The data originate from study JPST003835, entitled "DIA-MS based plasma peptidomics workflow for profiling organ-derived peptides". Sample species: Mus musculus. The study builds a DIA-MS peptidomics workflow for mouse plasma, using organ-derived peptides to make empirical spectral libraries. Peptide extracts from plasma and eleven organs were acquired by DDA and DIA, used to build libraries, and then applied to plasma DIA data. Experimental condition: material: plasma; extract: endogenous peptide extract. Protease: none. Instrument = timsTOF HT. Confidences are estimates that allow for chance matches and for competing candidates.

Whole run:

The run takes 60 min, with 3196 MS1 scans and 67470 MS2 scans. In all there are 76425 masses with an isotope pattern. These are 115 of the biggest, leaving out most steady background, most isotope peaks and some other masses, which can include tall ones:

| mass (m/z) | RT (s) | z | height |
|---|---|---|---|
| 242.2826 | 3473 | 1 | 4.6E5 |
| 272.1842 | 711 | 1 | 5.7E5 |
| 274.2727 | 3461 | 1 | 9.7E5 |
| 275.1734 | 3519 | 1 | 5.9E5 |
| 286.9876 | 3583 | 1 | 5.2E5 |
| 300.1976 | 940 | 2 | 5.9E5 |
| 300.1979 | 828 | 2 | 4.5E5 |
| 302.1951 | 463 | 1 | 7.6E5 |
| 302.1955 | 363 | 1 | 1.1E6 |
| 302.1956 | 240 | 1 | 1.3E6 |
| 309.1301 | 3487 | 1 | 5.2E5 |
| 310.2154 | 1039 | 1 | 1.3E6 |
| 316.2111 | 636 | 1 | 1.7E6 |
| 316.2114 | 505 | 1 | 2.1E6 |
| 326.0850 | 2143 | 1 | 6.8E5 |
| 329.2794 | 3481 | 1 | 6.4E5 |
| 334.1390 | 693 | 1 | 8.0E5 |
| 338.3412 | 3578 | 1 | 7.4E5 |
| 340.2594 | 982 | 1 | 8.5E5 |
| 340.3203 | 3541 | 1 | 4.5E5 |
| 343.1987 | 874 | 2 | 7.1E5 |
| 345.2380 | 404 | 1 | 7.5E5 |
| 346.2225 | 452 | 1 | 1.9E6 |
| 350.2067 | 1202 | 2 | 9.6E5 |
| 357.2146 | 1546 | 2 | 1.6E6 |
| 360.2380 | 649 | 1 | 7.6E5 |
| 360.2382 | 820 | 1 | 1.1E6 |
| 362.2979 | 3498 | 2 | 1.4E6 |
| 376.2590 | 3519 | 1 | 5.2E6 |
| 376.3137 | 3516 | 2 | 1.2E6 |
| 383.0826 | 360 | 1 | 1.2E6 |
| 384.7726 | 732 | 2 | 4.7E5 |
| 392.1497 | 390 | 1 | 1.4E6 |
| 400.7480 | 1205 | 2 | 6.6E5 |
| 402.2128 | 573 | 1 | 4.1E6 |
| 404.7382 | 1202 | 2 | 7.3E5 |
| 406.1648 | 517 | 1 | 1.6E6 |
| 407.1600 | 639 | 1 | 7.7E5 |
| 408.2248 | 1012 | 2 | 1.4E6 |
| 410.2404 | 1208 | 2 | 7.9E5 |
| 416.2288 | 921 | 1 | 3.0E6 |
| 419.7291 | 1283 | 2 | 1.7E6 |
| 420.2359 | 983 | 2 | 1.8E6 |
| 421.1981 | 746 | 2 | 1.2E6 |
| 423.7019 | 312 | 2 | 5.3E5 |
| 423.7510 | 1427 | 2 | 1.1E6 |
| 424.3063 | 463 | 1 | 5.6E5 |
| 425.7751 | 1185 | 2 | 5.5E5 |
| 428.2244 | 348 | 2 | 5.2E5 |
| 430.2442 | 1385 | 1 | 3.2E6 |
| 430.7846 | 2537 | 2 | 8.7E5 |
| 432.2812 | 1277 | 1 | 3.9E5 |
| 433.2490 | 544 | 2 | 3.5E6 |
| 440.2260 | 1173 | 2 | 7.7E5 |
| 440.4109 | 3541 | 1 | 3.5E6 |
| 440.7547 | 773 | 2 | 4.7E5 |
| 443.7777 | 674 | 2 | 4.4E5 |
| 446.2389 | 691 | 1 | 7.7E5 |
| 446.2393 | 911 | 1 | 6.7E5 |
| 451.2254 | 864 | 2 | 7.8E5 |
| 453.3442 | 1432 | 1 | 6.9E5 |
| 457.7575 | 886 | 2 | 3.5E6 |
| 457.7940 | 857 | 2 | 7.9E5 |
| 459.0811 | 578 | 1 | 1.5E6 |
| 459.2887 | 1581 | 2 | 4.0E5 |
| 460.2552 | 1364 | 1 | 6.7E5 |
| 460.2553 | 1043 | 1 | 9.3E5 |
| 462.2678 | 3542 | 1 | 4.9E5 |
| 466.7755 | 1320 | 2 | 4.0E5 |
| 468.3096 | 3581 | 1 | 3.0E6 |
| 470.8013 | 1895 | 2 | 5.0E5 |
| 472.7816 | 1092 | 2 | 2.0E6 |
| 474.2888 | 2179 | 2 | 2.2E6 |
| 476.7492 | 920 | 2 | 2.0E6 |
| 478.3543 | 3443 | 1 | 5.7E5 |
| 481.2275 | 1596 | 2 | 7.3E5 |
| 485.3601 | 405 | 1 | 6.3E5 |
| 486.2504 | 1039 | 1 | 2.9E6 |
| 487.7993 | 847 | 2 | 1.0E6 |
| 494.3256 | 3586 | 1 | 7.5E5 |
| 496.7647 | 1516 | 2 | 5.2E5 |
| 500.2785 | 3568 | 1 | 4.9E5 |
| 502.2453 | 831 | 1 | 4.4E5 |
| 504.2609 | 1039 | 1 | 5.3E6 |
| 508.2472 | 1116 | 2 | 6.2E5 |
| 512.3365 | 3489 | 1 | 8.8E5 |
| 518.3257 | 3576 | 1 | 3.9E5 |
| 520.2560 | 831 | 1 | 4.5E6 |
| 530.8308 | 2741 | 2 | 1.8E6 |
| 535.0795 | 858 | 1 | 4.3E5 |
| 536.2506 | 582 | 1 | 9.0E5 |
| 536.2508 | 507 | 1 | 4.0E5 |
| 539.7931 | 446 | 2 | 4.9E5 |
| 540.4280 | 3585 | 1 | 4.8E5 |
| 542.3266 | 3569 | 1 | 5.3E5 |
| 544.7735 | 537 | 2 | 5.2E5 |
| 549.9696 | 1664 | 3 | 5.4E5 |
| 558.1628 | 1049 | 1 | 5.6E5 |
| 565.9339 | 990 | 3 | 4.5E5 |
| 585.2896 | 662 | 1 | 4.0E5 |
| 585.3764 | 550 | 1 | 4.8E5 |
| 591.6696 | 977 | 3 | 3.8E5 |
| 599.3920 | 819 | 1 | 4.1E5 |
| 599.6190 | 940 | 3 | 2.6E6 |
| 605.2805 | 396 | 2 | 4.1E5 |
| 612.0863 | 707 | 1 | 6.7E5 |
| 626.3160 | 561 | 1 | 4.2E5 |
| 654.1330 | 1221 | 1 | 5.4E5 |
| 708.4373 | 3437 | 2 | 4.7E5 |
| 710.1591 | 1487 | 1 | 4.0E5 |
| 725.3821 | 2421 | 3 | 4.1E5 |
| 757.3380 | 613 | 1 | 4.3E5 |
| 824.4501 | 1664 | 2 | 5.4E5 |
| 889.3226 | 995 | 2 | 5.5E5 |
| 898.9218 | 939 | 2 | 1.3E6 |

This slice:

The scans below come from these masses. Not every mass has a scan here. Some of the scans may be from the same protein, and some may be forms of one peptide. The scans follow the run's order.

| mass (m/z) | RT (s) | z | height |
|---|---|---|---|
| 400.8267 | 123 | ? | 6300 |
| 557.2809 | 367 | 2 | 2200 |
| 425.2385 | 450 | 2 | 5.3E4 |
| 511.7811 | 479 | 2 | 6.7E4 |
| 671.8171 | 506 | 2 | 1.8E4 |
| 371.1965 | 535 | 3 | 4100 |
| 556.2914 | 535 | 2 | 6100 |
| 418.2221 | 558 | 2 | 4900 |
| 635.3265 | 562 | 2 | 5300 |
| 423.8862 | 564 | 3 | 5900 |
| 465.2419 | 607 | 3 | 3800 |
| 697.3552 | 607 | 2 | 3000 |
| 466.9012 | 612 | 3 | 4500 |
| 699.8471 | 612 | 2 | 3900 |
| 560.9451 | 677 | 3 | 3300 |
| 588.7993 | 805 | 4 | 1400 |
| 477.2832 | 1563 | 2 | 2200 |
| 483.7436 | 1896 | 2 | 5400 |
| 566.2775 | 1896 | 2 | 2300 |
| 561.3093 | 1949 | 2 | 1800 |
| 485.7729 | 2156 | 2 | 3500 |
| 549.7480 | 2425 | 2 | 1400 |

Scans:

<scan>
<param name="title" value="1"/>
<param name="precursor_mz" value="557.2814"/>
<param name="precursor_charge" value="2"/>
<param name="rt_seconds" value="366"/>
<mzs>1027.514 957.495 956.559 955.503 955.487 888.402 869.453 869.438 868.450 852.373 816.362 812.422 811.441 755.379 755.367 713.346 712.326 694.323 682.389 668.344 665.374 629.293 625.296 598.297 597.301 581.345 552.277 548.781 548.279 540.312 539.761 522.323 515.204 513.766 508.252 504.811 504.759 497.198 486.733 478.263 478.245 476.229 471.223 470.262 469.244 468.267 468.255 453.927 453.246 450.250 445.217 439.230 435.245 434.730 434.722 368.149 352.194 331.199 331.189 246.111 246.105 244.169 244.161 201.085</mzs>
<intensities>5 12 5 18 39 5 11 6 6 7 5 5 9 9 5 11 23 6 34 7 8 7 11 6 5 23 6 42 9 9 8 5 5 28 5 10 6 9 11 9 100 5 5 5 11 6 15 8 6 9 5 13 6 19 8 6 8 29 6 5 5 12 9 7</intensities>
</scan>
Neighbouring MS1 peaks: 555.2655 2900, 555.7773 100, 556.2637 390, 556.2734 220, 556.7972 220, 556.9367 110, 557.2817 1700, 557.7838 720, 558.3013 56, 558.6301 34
Ions assigned: y2 = 244.17, b3 = 246.11, y3 = 331.20, y8^2 = 434.73, int. TLHS = 439.23, y4-H2O = 450.25, y4 = 468.26, y9-H2O^2 = 469.24, y9^2 = 478.25, y10-H2O^2 = 504.76, y10^2 = 513.77, b6-H2O = 515.20, p-H2O^2 = 548.28, y5 = 581.35, y6-NH3 = 665.37, y6 = 682.39, y7 = 811.44, b9-H2O = 852.37, y8 = 868.45, y9 = 955.49
Likeliest peptide: SASGETLHSPK - secure, 99%

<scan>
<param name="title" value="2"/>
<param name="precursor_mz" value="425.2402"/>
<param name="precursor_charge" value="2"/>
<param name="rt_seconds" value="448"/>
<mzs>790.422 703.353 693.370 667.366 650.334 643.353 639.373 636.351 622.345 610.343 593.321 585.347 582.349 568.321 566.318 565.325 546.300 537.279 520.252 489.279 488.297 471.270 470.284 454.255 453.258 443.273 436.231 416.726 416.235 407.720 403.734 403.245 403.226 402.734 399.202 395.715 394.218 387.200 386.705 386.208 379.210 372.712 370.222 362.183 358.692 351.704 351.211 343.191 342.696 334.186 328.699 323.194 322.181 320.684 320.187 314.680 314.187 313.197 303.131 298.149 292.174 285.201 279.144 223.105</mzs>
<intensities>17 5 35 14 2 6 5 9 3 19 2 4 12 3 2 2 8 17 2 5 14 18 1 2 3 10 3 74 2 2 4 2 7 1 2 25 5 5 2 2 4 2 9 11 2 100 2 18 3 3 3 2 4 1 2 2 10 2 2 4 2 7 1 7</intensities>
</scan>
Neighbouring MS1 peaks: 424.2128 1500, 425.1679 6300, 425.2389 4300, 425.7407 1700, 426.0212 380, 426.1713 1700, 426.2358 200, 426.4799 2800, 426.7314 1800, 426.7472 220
Ions assigned: y2 = 223.11, a3 = 285.20, b3 = 313.20, b6^2 = 314.19, b7-NH3^2 = 334.19, b7^2 = 342.70, y3-NH3 = 362.18, b4 = 370.22, y3 = 379.21, p-H2O^2 = 416.24, p-NH3^2 = 416.73, a5 = 443.27, b5-H2O = 453.26, b5 = 471.27, y5-NH3 = 520.25, y5 = 537.28, b6-NH3 = 610.34, y6 = 636.35, b7-NH3 = 667.37, y7 = 693.37
Likeliest peptide: RGVGTRGF - secure, 99%

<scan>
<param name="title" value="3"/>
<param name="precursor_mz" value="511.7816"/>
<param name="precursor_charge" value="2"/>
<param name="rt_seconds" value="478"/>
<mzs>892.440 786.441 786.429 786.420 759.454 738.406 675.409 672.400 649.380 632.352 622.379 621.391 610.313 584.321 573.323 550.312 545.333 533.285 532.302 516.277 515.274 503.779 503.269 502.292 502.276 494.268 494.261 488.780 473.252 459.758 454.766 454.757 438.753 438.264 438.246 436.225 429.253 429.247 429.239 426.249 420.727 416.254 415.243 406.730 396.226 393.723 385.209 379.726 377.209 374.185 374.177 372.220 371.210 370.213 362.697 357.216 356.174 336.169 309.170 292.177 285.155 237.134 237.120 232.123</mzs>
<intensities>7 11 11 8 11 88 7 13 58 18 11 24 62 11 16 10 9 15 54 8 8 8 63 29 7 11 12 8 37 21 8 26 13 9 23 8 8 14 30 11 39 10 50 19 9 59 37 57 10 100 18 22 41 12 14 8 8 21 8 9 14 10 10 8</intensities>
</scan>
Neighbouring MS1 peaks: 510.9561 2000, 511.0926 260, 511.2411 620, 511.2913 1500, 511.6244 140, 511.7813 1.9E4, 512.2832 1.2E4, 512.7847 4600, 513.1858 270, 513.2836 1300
Ions assigned: y2 = 237.12, int. HV = 237.13, b3 = 285.16, y3-H2O = 356.17, y3 = 374.19, b7-NH3^2 = 385.21, b7^2 = 393.72, b4-NH3 = 396.23, b8-NH3^2 = 420.73, y7^2 = 426.25, b8^2 = 429.24, y8^2 = 454.76, y4 = 473.25, int. KHVH = 502.29, p-NH3^2 = 503.27, b5-H2O = 532.30, b5-NH3 = 533.29, b5 = 550.31, y5 = 610.31, b6-NH3 = 632.35, b6 = 649.38, y6 = 738.41, b7 = 786.44
Likeliest peptide: NGIKHVHAF - secure, 99%

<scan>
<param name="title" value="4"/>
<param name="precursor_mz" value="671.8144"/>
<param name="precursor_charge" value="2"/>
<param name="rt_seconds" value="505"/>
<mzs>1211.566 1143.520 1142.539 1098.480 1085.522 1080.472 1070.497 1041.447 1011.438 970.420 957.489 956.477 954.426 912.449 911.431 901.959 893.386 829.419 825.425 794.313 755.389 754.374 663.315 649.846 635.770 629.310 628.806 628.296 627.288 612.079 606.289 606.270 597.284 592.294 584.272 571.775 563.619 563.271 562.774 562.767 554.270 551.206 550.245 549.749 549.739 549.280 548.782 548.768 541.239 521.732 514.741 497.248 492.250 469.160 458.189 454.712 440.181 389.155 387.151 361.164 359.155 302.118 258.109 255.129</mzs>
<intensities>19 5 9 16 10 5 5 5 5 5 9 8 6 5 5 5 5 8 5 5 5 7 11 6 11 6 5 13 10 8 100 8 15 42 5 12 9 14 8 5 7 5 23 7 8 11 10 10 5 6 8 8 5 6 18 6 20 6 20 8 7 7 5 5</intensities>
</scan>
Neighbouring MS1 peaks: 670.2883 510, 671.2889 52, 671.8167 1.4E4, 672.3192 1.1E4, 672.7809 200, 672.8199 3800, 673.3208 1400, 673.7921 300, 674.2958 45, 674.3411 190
Ions assigned: no assignments
Likeliest peptide: no peptide assigned

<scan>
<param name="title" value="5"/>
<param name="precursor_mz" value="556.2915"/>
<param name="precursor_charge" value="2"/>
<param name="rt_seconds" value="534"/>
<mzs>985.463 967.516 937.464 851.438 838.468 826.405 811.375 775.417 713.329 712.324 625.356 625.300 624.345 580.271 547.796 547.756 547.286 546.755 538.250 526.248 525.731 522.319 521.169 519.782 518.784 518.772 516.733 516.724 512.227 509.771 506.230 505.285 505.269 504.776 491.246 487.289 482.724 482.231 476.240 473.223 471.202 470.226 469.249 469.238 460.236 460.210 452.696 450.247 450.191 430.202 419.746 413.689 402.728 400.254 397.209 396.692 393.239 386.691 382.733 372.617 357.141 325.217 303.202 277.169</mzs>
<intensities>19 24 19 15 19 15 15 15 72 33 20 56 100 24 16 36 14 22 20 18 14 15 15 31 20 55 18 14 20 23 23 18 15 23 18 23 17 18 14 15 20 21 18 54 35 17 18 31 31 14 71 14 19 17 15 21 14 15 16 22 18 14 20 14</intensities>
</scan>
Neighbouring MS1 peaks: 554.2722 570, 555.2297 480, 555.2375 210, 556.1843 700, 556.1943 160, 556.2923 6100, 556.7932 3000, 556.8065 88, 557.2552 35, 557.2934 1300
Ions assigned: y3 = 303.20, b4-H2O = 357.14, y4 = 400.25, y8^2 = 419.75, int. HSPK = 450.25, b9-H2O^2 = 460.24, b9^2 = 469.24, b5-H2O = 470.23, y5 = 487.29, b10-H2O^2 = 509.77, b10^2 = 518.77, p-H2O^2 = 547.29, y6 = 624.35, b6 = 625.30, b7 = 712.32, y8 = 838.47, b9 = 937.46, y9 = 967.52
Likeliest peptide: SGETLHSPKVG - secure, 99%

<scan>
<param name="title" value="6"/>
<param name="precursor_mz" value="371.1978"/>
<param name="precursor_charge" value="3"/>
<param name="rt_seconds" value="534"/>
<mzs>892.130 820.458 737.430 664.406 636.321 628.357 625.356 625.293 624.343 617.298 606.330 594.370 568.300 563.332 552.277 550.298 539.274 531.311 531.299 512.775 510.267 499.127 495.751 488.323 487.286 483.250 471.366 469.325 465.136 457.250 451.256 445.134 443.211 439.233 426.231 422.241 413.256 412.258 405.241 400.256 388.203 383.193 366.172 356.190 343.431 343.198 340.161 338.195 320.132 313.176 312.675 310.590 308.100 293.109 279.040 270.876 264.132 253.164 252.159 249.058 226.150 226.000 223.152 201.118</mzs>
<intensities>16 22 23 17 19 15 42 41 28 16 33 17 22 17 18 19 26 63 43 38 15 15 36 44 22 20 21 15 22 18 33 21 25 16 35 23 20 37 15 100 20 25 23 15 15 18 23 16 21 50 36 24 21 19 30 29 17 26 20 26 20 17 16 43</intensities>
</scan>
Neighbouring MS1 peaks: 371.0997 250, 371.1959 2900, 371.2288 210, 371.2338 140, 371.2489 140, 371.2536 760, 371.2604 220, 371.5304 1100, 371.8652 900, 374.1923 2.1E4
The same neutral mass as scan 5, at another charge and at about the same time. The peaks in common include that scan's b6, y4, y5 and y6.
Ions assigned: y6^2 = 312.68, y4 = 400.26, int. SPKV = 412.26, int. TLHS = 439.23, y5 = 487.29, b10-NH3^2 = 510.27, y10^2 = 512.78, y6-H2O = 606.33, y6 = 624.34, b6 = 625.29, y7 = 737.43, y8-H2O = 820.46
Likeliest peptide: SGETLHSPKVG - secure, 99%

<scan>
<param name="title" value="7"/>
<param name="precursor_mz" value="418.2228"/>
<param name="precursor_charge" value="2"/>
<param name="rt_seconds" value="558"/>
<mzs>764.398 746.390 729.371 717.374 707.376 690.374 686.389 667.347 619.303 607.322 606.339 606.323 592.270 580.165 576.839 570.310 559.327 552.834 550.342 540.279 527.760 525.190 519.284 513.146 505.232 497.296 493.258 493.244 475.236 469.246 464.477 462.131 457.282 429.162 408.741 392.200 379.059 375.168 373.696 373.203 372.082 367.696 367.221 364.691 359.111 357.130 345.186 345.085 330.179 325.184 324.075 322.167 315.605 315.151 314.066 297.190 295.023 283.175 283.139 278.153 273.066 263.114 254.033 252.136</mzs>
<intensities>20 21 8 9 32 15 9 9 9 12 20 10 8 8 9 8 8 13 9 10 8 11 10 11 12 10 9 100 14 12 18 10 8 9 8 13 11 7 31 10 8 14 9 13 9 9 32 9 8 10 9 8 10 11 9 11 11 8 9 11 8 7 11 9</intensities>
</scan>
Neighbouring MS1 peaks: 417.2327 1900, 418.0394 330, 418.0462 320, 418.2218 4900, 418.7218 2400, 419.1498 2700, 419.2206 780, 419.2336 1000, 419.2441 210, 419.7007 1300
Ions assigned: y2 = 278.15, b4-H2O = 325.18, y6-H2O^2 = 345.19, y7-H2O^2 = 373.70, y3-NH3 = 375.17, y3 = 392.20, y4-H2O = 475.24, y4 = 493.24, b6-H2O = 540.28, y5 = 606.32, b7 = 686.39, y6 = 707.38, y7-H2O = 746.39, y7 = 764.40
Likeliest peptide: AGTLTNKM - secure, 99%

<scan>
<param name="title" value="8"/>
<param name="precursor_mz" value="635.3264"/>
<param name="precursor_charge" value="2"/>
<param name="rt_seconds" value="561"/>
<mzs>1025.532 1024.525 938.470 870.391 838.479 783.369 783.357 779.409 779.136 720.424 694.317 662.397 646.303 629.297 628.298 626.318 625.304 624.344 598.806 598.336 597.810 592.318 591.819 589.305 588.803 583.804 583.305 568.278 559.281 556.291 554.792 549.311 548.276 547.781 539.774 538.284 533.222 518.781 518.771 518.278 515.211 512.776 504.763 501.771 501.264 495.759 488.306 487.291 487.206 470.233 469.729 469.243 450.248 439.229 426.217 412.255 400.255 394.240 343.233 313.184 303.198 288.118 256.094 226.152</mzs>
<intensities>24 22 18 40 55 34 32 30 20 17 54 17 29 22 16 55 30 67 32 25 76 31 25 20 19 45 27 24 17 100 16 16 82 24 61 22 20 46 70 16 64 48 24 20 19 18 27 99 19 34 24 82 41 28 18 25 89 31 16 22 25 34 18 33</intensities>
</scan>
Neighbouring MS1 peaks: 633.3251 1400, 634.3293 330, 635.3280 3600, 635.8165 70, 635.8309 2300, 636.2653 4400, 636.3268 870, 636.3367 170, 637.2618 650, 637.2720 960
Relative to scan 1, this peptide measures about 156.09 Da heavier. Moved by the same mass: that scan's y2 to 400.26 (y4 here), y3 to 487.29 (y5 here), y4 to 624.34 (y6 here), y6 to 838.48 (y8 here), y8 to 1024.53 (y10 here).
Ions assigned: int. GET = 288.12, y3 = 303.20, y4 = 400.26, int. SPKV = 412.26, int. TLHS = 439.23, int. HSPK = 450.25, y5 = 487.29, y10^2 = 512.78, b6-H2O = 515.21, b6 = 533.22, y11-NH3^2 = 547.78, b11^2 = 548.28, y11^2 = 556.29, y12-NH3^2 = 583.31, b12-H2O^2 = 588.80, b12-NH3^2 = 589.31, y12^2 = 591.82, y12^2 13C = 592.32, b12^2 = 597.81, y6 = 624.34, p-H2O^2 = 626.32, b7-H2O = 628.30, b7 = 646.30, b8 = 783.37, y8 = 838.48, b9 = 870.39, y10 = 1024.53, y10 13C = 1025.53
Likeliest peptide: SASGETLHSPKVG - secure, 99%

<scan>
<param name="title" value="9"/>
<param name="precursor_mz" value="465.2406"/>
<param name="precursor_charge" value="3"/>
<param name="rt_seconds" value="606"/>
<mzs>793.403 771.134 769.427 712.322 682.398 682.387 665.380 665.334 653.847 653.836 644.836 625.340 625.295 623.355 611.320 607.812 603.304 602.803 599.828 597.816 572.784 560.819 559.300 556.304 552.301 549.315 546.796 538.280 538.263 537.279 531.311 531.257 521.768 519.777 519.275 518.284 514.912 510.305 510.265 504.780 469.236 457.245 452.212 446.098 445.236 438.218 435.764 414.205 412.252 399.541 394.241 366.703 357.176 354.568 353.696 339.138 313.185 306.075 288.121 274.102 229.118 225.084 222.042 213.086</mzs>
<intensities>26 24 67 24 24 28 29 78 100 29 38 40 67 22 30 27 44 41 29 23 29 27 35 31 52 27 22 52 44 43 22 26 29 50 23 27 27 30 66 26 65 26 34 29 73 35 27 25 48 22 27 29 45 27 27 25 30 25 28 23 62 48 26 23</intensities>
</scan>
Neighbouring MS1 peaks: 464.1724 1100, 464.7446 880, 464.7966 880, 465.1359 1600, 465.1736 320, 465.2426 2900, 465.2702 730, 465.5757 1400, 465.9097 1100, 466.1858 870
Relative to scan 6, this peptide measures about 282.13 Da heavier. Shared peaks include that scan's b6. Moved by the same mass, divided by the ion's charge: scan 6's y4 to 682.39 (y7 here), y5 to 769.43 (y8 here), y10^2 to 653.84 (y13^2 here).
Ions assigned: b3 = 274.10, int. GET = 288.12, int. SPK = 313.19, y9-NH3^2 = 445.24, y5 = 457.25, b9^2 = 469.24, b10-NH3^2 = 510.27, int. PKVGQ = 510.31, b11-H2O^2 = 538.28, y11-NH3^2 = 552.30, y11^2 = 560.82, b12-NH3^2 = 602.80, b12-NH3^2 13C = 603.30, b12^2 = 611.32, b6 = 625.30, y12^2 = 625.34, y13-H2O^2 = 644.84, y13^2 = 653.84, y7 = 682.39, b7 = 712.32, y8 = 769.43
Likeliest peptide: SGETLHSPKVGQPG - secure, 99%

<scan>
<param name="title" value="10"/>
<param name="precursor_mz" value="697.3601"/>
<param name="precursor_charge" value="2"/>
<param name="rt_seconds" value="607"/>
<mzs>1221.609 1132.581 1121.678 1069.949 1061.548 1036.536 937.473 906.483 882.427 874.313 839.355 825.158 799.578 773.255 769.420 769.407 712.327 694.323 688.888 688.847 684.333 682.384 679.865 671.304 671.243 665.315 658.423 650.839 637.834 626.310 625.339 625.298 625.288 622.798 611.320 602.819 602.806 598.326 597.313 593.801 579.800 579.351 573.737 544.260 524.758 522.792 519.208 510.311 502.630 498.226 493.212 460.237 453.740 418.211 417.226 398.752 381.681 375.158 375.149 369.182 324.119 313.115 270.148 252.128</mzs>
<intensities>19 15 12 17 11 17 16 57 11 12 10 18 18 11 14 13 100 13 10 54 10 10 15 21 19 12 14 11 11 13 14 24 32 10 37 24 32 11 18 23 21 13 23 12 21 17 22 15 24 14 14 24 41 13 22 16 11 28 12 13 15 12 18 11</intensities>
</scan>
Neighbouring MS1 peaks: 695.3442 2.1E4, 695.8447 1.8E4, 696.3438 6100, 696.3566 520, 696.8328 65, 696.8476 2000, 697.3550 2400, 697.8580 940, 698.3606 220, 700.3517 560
The same neutral mass as scan 9, at another charge and at about the same time. Shared peaks include scan 9's b6, b7, b12^2, y7, y8 and y12^2.
Ions assigned: b4 = 375.15, y9^2 = 453.74, b9-H2O^2 = 460.24, b12-NH3^2 = 602.81, b12^2 = 611.32, b6 = 625.30, y12^2 = 625.34, b13-H2O^2 = 650.84, y7 = 682.38, a7 = 684.33, p-NH3^2 = 688.85, b7-H2O = 694.32, b7 = 712.33, y8 = 769.42, y9 = 906.48, b9 = 937.47, b10 = 1036.54, b12 = 1221.61
Likeliest peptide: SGETLHSPKVGQPG - secure, 99%

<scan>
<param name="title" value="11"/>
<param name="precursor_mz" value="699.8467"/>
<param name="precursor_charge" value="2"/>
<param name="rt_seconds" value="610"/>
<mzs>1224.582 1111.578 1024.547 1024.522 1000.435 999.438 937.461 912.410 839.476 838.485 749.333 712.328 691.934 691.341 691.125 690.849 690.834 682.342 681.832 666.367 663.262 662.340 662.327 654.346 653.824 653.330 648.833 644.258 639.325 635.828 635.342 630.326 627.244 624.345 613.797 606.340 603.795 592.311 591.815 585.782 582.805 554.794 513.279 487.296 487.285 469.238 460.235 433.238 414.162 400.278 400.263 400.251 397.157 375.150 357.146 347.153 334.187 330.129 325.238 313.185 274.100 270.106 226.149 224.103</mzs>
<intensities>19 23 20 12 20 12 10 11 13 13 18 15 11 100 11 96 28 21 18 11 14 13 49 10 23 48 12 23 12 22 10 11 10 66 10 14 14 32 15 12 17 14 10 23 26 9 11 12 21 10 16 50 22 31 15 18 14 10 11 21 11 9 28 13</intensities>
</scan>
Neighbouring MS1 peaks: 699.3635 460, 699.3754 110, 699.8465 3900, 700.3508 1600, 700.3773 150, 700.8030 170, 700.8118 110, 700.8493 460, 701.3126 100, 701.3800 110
Against scan 8, the neutral mass is about 129.04 Da heavier. The peaks in common include scan 8's y4, y5, y6, y8, y10 and y12^2. Moved by the same mass, divided by the ion's charge: that scan's b8 to 912.41 (b9 here), b9 to 999.44 (b10 here), b12^2 to 662.33 (b13^2 here).
Ions assigned: b3-H2O = 270.11, int. SPK = 313.19, a4 = 347.15, b4-H2O = 357.15, b4 = 375.15, y4 = 400.25, b5-H2O = 414.16, y5 = 487.29, y12-H2O^2 = 582.81, y12^2 = 591.82, b12-H2O^2 = 603.80, y6-H2O = 606.34, y6 = 624.35, b7-H2O = 644.26, b13-H2O^2 = 653.33, b13-NH3^2 = 653.82, b13^2 = 662.33, p-H2O^2 = 690.83, p-NH3^2 = 691.34, y8 = 838.49, b9 = 912.41, b10 = 999.44, y10 = 1024.55, y11 = 1111.58, b12 = 1224.58
Likeliest peptide: ESASGETLHSPKVG - secure, 99%

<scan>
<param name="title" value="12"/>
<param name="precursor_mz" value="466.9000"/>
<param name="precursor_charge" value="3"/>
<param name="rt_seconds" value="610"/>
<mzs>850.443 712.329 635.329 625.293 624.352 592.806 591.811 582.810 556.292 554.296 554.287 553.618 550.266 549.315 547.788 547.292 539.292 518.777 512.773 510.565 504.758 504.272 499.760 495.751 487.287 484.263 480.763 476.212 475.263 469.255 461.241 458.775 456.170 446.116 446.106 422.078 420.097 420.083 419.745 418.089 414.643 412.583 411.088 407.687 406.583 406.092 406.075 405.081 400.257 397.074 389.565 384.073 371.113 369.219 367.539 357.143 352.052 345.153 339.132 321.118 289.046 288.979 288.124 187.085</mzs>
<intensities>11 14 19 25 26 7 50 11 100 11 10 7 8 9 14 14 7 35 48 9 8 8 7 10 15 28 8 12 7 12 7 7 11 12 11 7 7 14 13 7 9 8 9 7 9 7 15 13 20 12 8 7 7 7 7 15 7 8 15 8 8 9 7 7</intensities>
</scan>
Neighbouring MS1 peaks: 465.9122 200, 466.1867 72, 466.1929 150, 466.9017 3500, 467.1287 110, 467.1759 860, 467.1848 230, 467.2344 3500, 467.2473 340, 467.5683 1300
The same neutral mass as scan 11, in a different charge state and at about the same time. Recurring here: that scan's y4, y5, y6 and y12^2.
Ions assigned: b3 = 288.12, b4-H2O = 357.14, y7^2 = 369.22, y4 = 400.26, y8^2 = 419.75, y9-H2O^2 = 475.26, y9^2 = 484.26, y5 = 487.29, y10^2 = 512.77, y11-H2O^2 = 547.29, y11-NH3^2 = 547.79, y11^2 = 556.29, y12-H2O^2 = 582.81, y12^2 = 591.81, y6 = 624.35, y13^2 = 635.33
Likeliest peptide: ESASGETLHSPKVG - secure, 99%

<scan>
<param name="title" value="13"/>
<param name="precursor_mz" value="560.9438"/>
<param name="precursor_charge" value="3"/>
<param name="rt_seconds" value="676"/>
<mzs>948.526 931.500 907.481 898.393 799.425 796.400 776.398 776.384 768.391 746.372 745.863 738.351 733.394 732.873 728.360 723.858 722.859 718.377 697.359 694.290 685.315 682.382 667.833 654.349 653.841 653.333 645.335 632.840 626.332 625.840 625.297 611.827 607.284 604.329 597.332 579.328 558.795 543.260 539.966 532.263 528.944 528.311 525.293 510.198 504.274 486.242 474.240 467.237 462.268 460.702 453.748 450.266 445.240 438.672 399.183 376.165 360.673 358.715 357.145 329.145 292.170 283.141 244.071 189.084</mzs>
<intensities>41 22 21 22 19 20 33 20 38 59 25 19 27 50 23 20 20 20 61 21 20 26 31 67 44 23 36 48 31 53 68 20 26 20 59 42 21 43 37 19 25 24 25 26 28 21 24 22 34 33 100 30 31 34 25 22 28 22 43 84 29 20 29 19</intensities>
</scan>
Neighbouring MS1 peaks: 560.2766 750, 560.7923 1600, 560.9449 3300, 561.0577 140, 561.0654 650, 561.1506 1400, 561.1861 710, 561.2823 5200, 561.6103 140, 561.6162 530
Compared with scan 12, the neutral mass is about 282.13 Da heavier. Moved by the same mass, divided by the ion's charge: that scan's y4 to 682.38 (y7 here), y10^2 to 653.84 (y13^2 here), y11^2 to 697.36 (y14^2 here), y12^2 to 732.87 (y15^2 here), y13^2 to 776.40 (y16^2 here).
Ions assigned: a2 = 189.08, y3-H2O = 283.14, b4-H2O = 357.15, y9^2 = 453.75, y13-NH3^2 = 645.34, b13-H2O^2 = 653.33, y13^2 = 653.84, y7 = 682.38, y14^2 = 697.36, y15-H2O^2 = 723.86, y15^2 = 732.87, b15-H2O^2 = 745.86, b15-NH3^2 = 746.37, y16^2 = 776.40
Likeliest peptide: ESASGETLHSPKVGQPG - probable, 90%

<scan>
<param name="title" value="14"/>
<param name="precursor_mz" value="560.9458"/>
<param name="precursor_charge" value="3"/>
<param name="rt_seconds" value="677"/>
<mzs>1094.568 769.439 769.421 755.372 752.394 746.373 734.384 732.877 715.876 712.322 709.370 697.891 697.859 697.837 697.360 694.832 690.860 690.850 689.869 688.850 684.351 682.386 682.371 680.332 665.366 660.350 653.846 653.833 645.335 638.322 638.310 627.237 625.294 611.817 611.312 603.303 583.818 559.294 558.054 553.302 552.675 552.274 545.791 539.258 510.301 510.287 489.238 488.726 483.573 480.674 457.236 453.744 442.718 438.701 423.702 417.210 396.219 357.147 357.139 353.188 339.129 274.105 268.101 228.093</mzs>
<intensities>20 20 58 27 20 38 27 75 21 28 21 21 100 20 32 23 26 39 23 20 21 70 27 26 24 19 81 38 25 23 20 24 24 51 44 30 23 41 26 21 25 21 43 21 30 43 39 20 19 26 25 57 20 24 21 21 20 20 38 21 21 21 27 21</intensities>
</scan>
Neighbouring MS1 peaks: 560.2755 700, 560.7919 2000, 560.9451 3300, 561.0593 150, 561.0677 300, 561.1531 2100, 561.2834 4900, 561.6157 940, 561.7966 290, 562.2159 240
The same precursor as scan 13 and at about the same time. Shared peaks include scan 13's y7, y9^2, y13^2, y14^2 and y15^2.
Ions assigned: int. SGE = 274.11, b4-H2O = 357.14, y9^2 = 453.74, y5 = 457.24, y10^2 = 510.29, int. PKVGQ = 510.30, y13-NH3^2 = 645.34, y13^2 = 653.85, y7-NH3 = 665.37, y7 = 682.39, y14-NH3^2 = 688.85, b14^2 = 690.85, y14^2 = 697.36, y15^2 = 732.88, y8-NH3 = 752.39, y8 = 769.42
Likeliest peptide: ESASGETLHSPKVGQPG - secure, 99%

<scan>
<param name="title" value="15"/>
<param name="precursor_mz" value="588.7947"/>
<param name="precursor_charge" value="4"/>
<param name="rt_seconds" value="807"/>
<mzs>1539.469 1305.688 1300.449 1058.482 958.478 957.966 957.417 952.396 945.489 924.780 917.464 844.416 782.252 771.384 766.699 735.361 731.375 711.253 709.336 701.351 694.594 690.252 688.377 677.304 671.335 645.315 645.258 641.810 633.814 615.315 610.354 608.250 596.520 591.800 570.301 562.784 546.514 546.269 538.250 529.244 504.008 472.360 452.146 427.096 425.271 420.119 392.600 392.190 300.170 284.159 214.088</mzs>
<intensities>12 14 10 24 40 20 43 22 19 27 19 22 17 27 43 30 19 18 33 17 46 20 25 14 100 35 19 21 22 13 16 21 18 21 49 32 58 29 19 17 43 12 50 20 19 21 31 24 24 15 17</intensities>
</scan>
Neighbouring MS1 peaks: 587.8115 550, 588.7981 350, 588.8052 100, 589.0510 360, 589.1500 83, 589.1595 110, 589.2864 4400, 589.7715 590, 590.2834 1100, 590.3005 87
Ions assigned: no assignments
Likeliest peptide: unassigned

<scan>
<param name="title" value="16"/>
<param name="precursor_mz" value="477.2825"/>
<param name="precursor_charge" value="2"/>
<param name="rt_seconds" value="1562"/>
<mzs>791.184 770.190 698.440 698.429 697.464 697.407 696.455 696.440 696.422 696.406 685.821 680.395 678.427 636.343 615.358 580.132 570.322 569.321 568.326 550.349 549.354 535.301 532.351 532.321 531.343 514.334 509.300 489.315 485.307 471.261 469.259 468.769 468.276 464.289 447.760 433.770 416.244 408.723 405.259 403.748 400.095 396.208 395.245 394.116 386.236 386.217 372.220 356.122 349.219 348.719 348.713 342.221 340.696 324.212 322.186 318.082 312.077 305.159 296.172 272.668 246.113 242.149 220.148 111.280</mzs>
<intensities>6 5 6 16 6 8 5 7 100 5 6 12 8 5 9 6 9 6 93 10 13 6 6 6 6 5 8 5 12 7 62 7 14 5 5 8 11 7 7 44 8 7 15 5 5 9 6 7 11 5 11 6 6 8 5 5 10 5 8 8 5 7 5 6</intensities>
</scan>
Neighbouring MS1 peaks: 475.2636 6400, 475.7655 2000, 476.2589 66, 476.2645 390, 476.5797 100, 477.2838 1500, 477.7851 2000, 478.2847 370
Ions assigned: y2-NH3 = 305.16, y2 = 322.19, y5^2 = 348.71, b4 = 386.24, y6^2 = 405.26, y7^2 = 433.77, p-H2O^2 = 468.28, p-NH3^2 = 468.77, y3 = 469.26, b5 = 485.31, int. KVFR = 531.34, y4 = 568.33, b6-NH3 = 615.36, y5 = 696.42
Likeliest peptide: SGIKVFRF - secure, 99%

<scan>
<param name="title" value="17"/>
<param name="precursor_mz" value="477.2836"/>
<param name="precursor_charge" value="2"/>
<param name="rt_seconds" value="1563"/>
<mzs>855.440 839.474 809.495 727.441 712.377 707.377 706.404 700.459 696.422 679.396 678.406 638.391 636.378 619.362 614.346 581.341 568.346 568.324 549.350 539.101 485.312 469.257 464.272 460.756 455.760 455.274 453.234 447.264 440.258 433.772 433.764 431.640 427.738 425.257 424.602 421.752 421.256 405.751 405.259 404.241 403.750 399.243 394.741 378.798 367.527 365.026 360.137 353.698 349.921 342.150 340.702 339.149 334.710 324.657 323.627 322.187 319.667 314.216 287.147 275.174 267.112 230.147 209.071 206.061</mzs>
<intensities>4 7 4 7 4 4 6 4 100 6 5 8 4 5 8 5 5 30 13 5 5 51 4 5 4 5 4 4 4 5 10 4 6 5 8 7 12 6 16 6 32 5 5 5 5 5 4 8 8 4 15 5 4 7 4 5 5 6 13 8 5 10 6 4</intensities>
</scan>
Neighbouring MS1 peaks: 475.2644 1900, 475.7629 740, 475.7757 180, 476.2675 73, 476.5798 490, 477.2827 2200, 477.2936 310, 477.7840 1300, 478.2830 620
The same precursor as scan 16 and at about the same time. Recurring here: that scan's b5, y2, y3, y4, y5, y6^2 and y7^2.
Ions assigned: a3 = 230.15, y2 = 322.19, b7^2 = 394.74, y6^2 = 405.26, y7-NH3^2 = 425.26, y7^2 = 433.76, y3 = 469.26, b5 = 485.31, y4 = 568.32, y5-NH3 = 679.40, y5 = 696.42, y6 = 809.50
Likeliest peptide: SGIKVFRF - secure, 99%

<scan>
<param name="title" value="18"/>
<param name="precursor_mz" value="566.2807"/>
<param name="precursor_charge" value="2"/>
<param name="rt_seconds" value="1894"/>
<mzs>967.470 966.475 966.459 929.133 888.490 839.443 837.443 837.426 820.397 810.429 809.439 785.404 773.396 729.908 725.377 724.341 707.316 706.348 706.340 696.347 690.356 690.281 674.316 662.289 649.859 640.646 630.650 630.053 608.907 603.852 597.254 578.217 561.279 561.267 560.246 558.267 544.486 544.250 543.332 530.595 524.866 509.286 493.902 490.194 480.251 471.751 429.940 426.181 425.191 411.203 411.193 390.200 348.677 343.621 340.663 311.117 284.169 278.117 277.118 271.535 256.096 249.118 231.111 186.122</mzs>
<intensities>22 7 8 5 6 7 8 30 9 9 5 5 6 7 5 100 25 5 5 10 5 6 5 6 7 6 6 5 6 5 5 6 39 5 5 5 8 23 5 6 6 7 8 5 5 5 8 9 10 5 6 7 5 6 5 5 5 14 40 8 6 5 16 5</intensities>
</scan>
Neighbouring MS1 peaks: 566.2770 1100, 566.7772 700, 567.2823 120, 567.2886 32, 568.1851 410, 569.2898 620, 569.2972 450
Ions assigned: b2 = 186.12, y2-H2O = 277.12, y3-H2O = 390.20, b5-NH3 = 544.25, b5 = 561.28, a6 = 696.35, b6-H2O = 706.34, b6-NH3 = 707.32, b6 = 724.34, b7-NH3 = 820.40, b7 = 837.43, b8 = 966.48
Likeliest peptide: KGNFNYIEF - probable, 85%

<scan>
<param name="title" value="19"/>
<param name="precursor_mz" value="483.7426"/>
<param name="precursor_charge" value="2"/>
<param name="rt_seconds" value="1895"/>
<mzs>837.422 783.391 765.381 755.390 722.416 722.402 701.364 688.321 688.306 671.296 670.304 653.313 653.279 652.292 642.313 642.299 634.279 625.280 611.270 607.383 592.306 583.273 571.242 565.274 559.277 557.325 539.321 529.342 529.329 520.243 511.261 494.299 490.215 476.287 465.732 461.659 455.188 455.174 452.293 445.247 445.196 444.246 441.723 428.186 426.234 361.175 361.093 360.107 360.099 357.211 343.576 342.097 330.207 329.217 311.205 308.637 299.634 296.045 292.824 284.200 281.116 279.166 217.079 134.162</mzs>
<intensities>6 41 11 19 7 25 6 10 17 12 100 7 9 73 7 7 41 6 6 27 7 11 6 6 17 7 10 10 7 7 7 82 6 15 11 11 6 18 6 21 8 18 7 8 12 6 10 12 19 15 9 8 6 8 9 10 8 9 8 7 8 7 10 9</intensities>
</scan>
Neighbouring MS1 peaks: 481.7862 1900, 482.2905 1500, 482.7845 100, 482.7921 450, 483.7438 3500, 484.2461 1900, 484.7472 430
Ions assigned: a2 = 217.08, y2 = 279.17, int. LKS = 329.22, b3-H2O = 342.10, b3 = 360.11, int. DLKS = 444.25, b4-H2O = 455.17, y4-H2O = 476.29, y4 = 494.30, b5-H2O = 583.27, y5 = 607.38, b6-H2O = 670.30, b6-NH3 = 671.30, b6 = 688.32, y6 = 722.40, b7-H2O = 783.39, y7 = 837.42
Likeliest peptide: EDDLKSLF - probable, 95%

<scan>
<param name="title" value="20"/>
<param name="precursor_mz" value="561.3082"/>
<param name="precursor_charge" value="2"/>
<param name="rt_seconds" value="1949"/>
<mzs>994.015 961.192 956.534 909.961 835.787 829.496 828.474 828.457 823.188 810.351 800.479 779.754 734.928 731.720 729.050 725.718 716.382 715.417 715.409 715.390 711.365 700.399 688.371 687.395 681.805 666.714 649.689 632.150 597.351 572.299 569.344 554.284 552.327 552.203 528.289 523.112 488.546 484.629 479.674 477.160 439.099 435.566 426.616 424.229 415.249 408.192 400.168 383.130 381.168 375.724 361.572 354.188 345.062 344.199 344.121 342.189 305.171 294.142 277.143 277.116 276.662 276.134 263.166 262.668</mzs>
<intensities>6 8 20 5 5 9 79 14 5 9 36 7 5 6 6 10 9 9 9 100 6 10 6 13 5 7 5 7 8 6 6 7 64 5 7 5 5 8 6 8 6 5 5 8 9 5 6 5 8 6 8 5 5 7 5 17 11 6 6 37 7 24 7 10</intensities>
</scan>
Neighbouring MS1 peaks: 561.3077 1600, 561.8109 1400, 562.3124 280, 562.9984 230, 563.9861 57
Ions assigned: y2-H2O = 276.13, y2-NH3 = 277.12, y2 = 294.14, b3 = 342.19, b5 = 552.33, a6 = 687.40, b6 = 715.39, a7 = 800.48, b7 = 828.47, b8 = 956.53
Likeliest peptide: RGQPIYIQF - secure, 99%

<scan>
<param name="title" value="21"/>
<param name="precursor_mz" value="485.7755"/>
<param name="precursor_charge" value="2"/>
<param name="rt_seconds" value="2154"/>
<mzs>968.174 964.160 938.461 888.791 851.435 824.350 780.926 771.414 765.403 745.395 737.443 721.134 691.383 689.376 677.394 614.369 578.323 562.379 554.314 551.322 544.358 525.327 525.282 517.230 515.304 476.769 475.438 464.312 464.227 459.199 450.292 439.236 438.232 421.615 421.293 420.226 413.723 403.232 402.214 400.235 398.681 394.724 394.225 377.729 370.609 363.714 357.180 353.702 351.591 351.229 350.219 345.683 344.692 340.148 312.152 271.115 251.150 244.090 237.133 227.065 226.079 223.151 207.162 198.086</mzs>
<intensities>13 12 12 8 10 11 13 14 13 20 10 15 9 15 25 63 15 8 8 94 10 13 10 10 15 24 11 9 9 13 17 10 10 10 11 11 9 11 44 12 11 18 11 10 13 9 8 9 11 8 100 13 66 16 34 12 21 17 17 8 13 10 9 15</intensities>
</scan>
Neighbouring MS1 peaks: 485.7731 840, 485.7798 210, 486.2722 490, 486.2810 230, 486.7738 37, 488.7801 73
Ions assigned: b2-H2O = 226.08, b2-NH3 = 227.07, b2 = 244.09, b3-NH3 = 340.15, b6-H2O^2 = 344.69, int. VLH = 350.22, b6^2 = 353.70, b3 = 357.18, b7-H2O^2 = 394.23, b7-NH3^2 = 394.72, y3 = 402.21, b7^2 = 403.23, b4-H2O = 438.23, p-H2O^2 = 476.77, y4 = 515.30, b5-H2O = 551.32, y5 = 614.37
Likeliest peptide: QDIVLHVF - secure, 99%

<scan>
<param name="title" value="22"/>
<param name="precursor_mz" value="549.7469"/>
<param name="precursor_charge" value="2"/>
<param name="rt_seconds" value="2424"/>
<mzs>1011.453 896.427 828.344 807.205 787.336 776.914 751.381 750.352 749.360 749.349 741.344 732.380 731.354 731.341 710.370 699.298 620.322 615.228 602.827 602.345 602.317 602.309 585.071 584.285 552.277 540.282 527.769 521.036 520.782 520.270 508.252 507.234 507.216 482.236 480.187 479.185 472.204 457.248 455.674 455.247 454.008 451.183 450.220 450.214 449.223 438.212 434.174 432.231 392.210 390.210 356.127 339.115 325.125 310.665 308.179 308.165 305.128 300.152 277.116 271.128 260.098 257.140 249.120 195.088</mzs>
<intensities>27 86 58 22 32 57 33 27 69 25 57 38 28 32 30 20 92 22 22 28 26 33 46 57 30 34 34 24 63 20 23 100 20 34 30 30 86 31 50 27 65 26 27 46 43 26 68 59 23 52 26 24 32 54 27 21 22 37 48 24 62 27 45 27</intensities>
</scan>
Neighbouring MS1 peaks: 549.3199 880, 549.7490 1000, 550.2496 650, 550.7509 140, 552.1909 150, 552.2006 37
Ions assigned: y5^2 = 310.67, y3 = 450.21, a4 = 451.18, b4 = 479.19, y4 = 507.23, y5 = 620.32, y6-H2O = 731.35, y6 = 749.36, y7 = 896.43, y8 = 1011.45
Likeliest peptide: SDFEIGHFF - secure, 99%

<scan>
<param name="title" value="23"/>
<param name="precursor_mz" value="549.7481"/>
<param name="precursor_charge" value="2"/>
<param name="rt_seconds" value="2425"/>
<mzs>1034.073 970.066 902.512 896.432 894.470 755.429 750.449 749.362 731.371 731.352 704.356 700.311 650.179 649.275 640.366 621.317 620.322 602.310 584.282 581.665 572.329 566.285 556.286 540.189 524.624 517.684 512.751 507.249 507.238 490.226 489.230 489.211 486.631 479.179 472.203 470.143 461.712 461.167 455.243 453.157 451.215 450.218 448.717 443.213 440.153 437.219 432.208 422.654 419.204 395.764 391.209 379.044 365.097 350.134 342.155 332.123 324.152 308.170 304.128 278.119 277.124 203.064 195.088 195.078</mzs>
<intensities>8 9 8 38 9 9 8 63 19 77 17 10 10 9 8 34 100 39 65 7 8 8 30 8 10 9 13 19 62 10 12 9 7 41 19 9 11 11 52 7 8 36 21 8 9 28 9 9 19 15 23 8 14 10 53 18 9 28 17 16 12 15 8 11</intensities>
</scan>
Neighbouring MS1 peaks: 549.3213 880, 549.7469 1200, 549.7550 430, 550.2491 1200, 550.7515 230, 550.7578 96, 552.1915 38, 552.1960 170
Same precursor as scan 22 and at about the same time. Recurring here: scan 22's b4, y3, y4, y5, y6 and y7.
Ions assigned: b2 = 203.06, int. IGH = 308.17, b3-H2O = 332.12, int. GHF = 342.16, b3 = 350.13, y7^2 = 448.72, y3 = 450.22, int. IGHF = 455.24, b4-H2O = 461.17, b4 = 479.18, y4 = 507.24, y5 = 620.32, b6 = 649.28, y6-H2O = 731.35, y6 = 749.36, y7 = 896.43
Likeliest peptide: SDFEIGHFF - secure, 99%

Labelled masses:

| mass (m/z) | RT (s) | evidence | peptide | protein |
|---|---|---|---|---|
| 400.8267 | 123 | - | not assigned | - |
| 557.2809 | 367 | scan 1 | SASGETLHSPK | Ahsg |
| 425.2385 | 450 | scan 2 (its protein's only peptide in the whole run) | RGVGTRGF | Trmt112 (rests on one peptide) |
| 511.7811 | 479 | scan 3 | NGIKHVHAF | Uox |
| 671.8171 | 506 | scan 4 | not assigned | - |
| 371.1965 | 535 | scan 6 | SGETLHSPKVG | Ahsg |
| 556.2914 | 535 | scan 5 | SGETLHSPKVG | Ahsg |
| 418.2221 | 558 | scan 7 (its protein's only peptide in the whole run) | AGTLTNKM | Ndufs7 (rests on one peptide) |
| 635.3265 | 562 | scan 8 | SASGETLHSPKVG | Ahsg |
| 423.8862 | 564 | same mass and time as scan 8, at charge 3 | SASGETLHSPKVG | Ahsg |
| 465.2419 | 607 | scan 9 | SGETLHSPKVGQPG | Ahsg |
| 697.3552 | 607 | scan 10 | SGETLHSPKVGQPG | Ahsg |
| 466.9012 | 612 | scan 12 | ESASGETLHSPKVG | Ahsg |
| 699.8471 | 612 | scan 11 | ESASGETLHSPKVG | Ahsg |
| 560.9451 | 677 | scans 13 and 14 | ESASGETLHSPKVGQPG | Ahsg |
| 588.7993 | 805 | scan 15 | not assigned | - |
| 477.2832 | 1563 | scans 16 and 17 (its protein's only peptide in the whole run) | SGIKVFRF | Slc26a2 (rests on one peptide) |
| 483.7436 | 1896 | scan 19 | EDDLKSLF | Ptbp1 |
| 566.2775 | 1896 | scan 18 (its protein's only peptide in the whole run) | KGNFNYIEF | Myl12b (rests on one peptide) |
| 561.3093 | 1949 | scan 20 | RGQPIYIQF | Ptbp1 |
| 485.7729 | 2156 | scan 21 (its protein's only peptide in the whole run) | QDIVLHVF | Fbxl3 (rests on one peptide) |
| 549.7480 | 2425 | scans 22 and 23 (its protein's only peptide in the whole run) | SDFEIGHFF | Nap1l4 (rests on one peptide) |

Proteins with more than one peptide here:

- Scans 1, 5, 6, 8, 9, 10, 11, 12, 13 and 14: 6 peptides of Alpha-2-HS-glycoprotein (Ahsg, P29699). These scans cover residues 311-327 of its 345 residues.
- Scans 19 and 20: 2 peptides of Polypyrimidine tract-binding protein 1 (Ptbp1, P17225). These scans cover residues 121-129 and 491-498 of its 555 residues.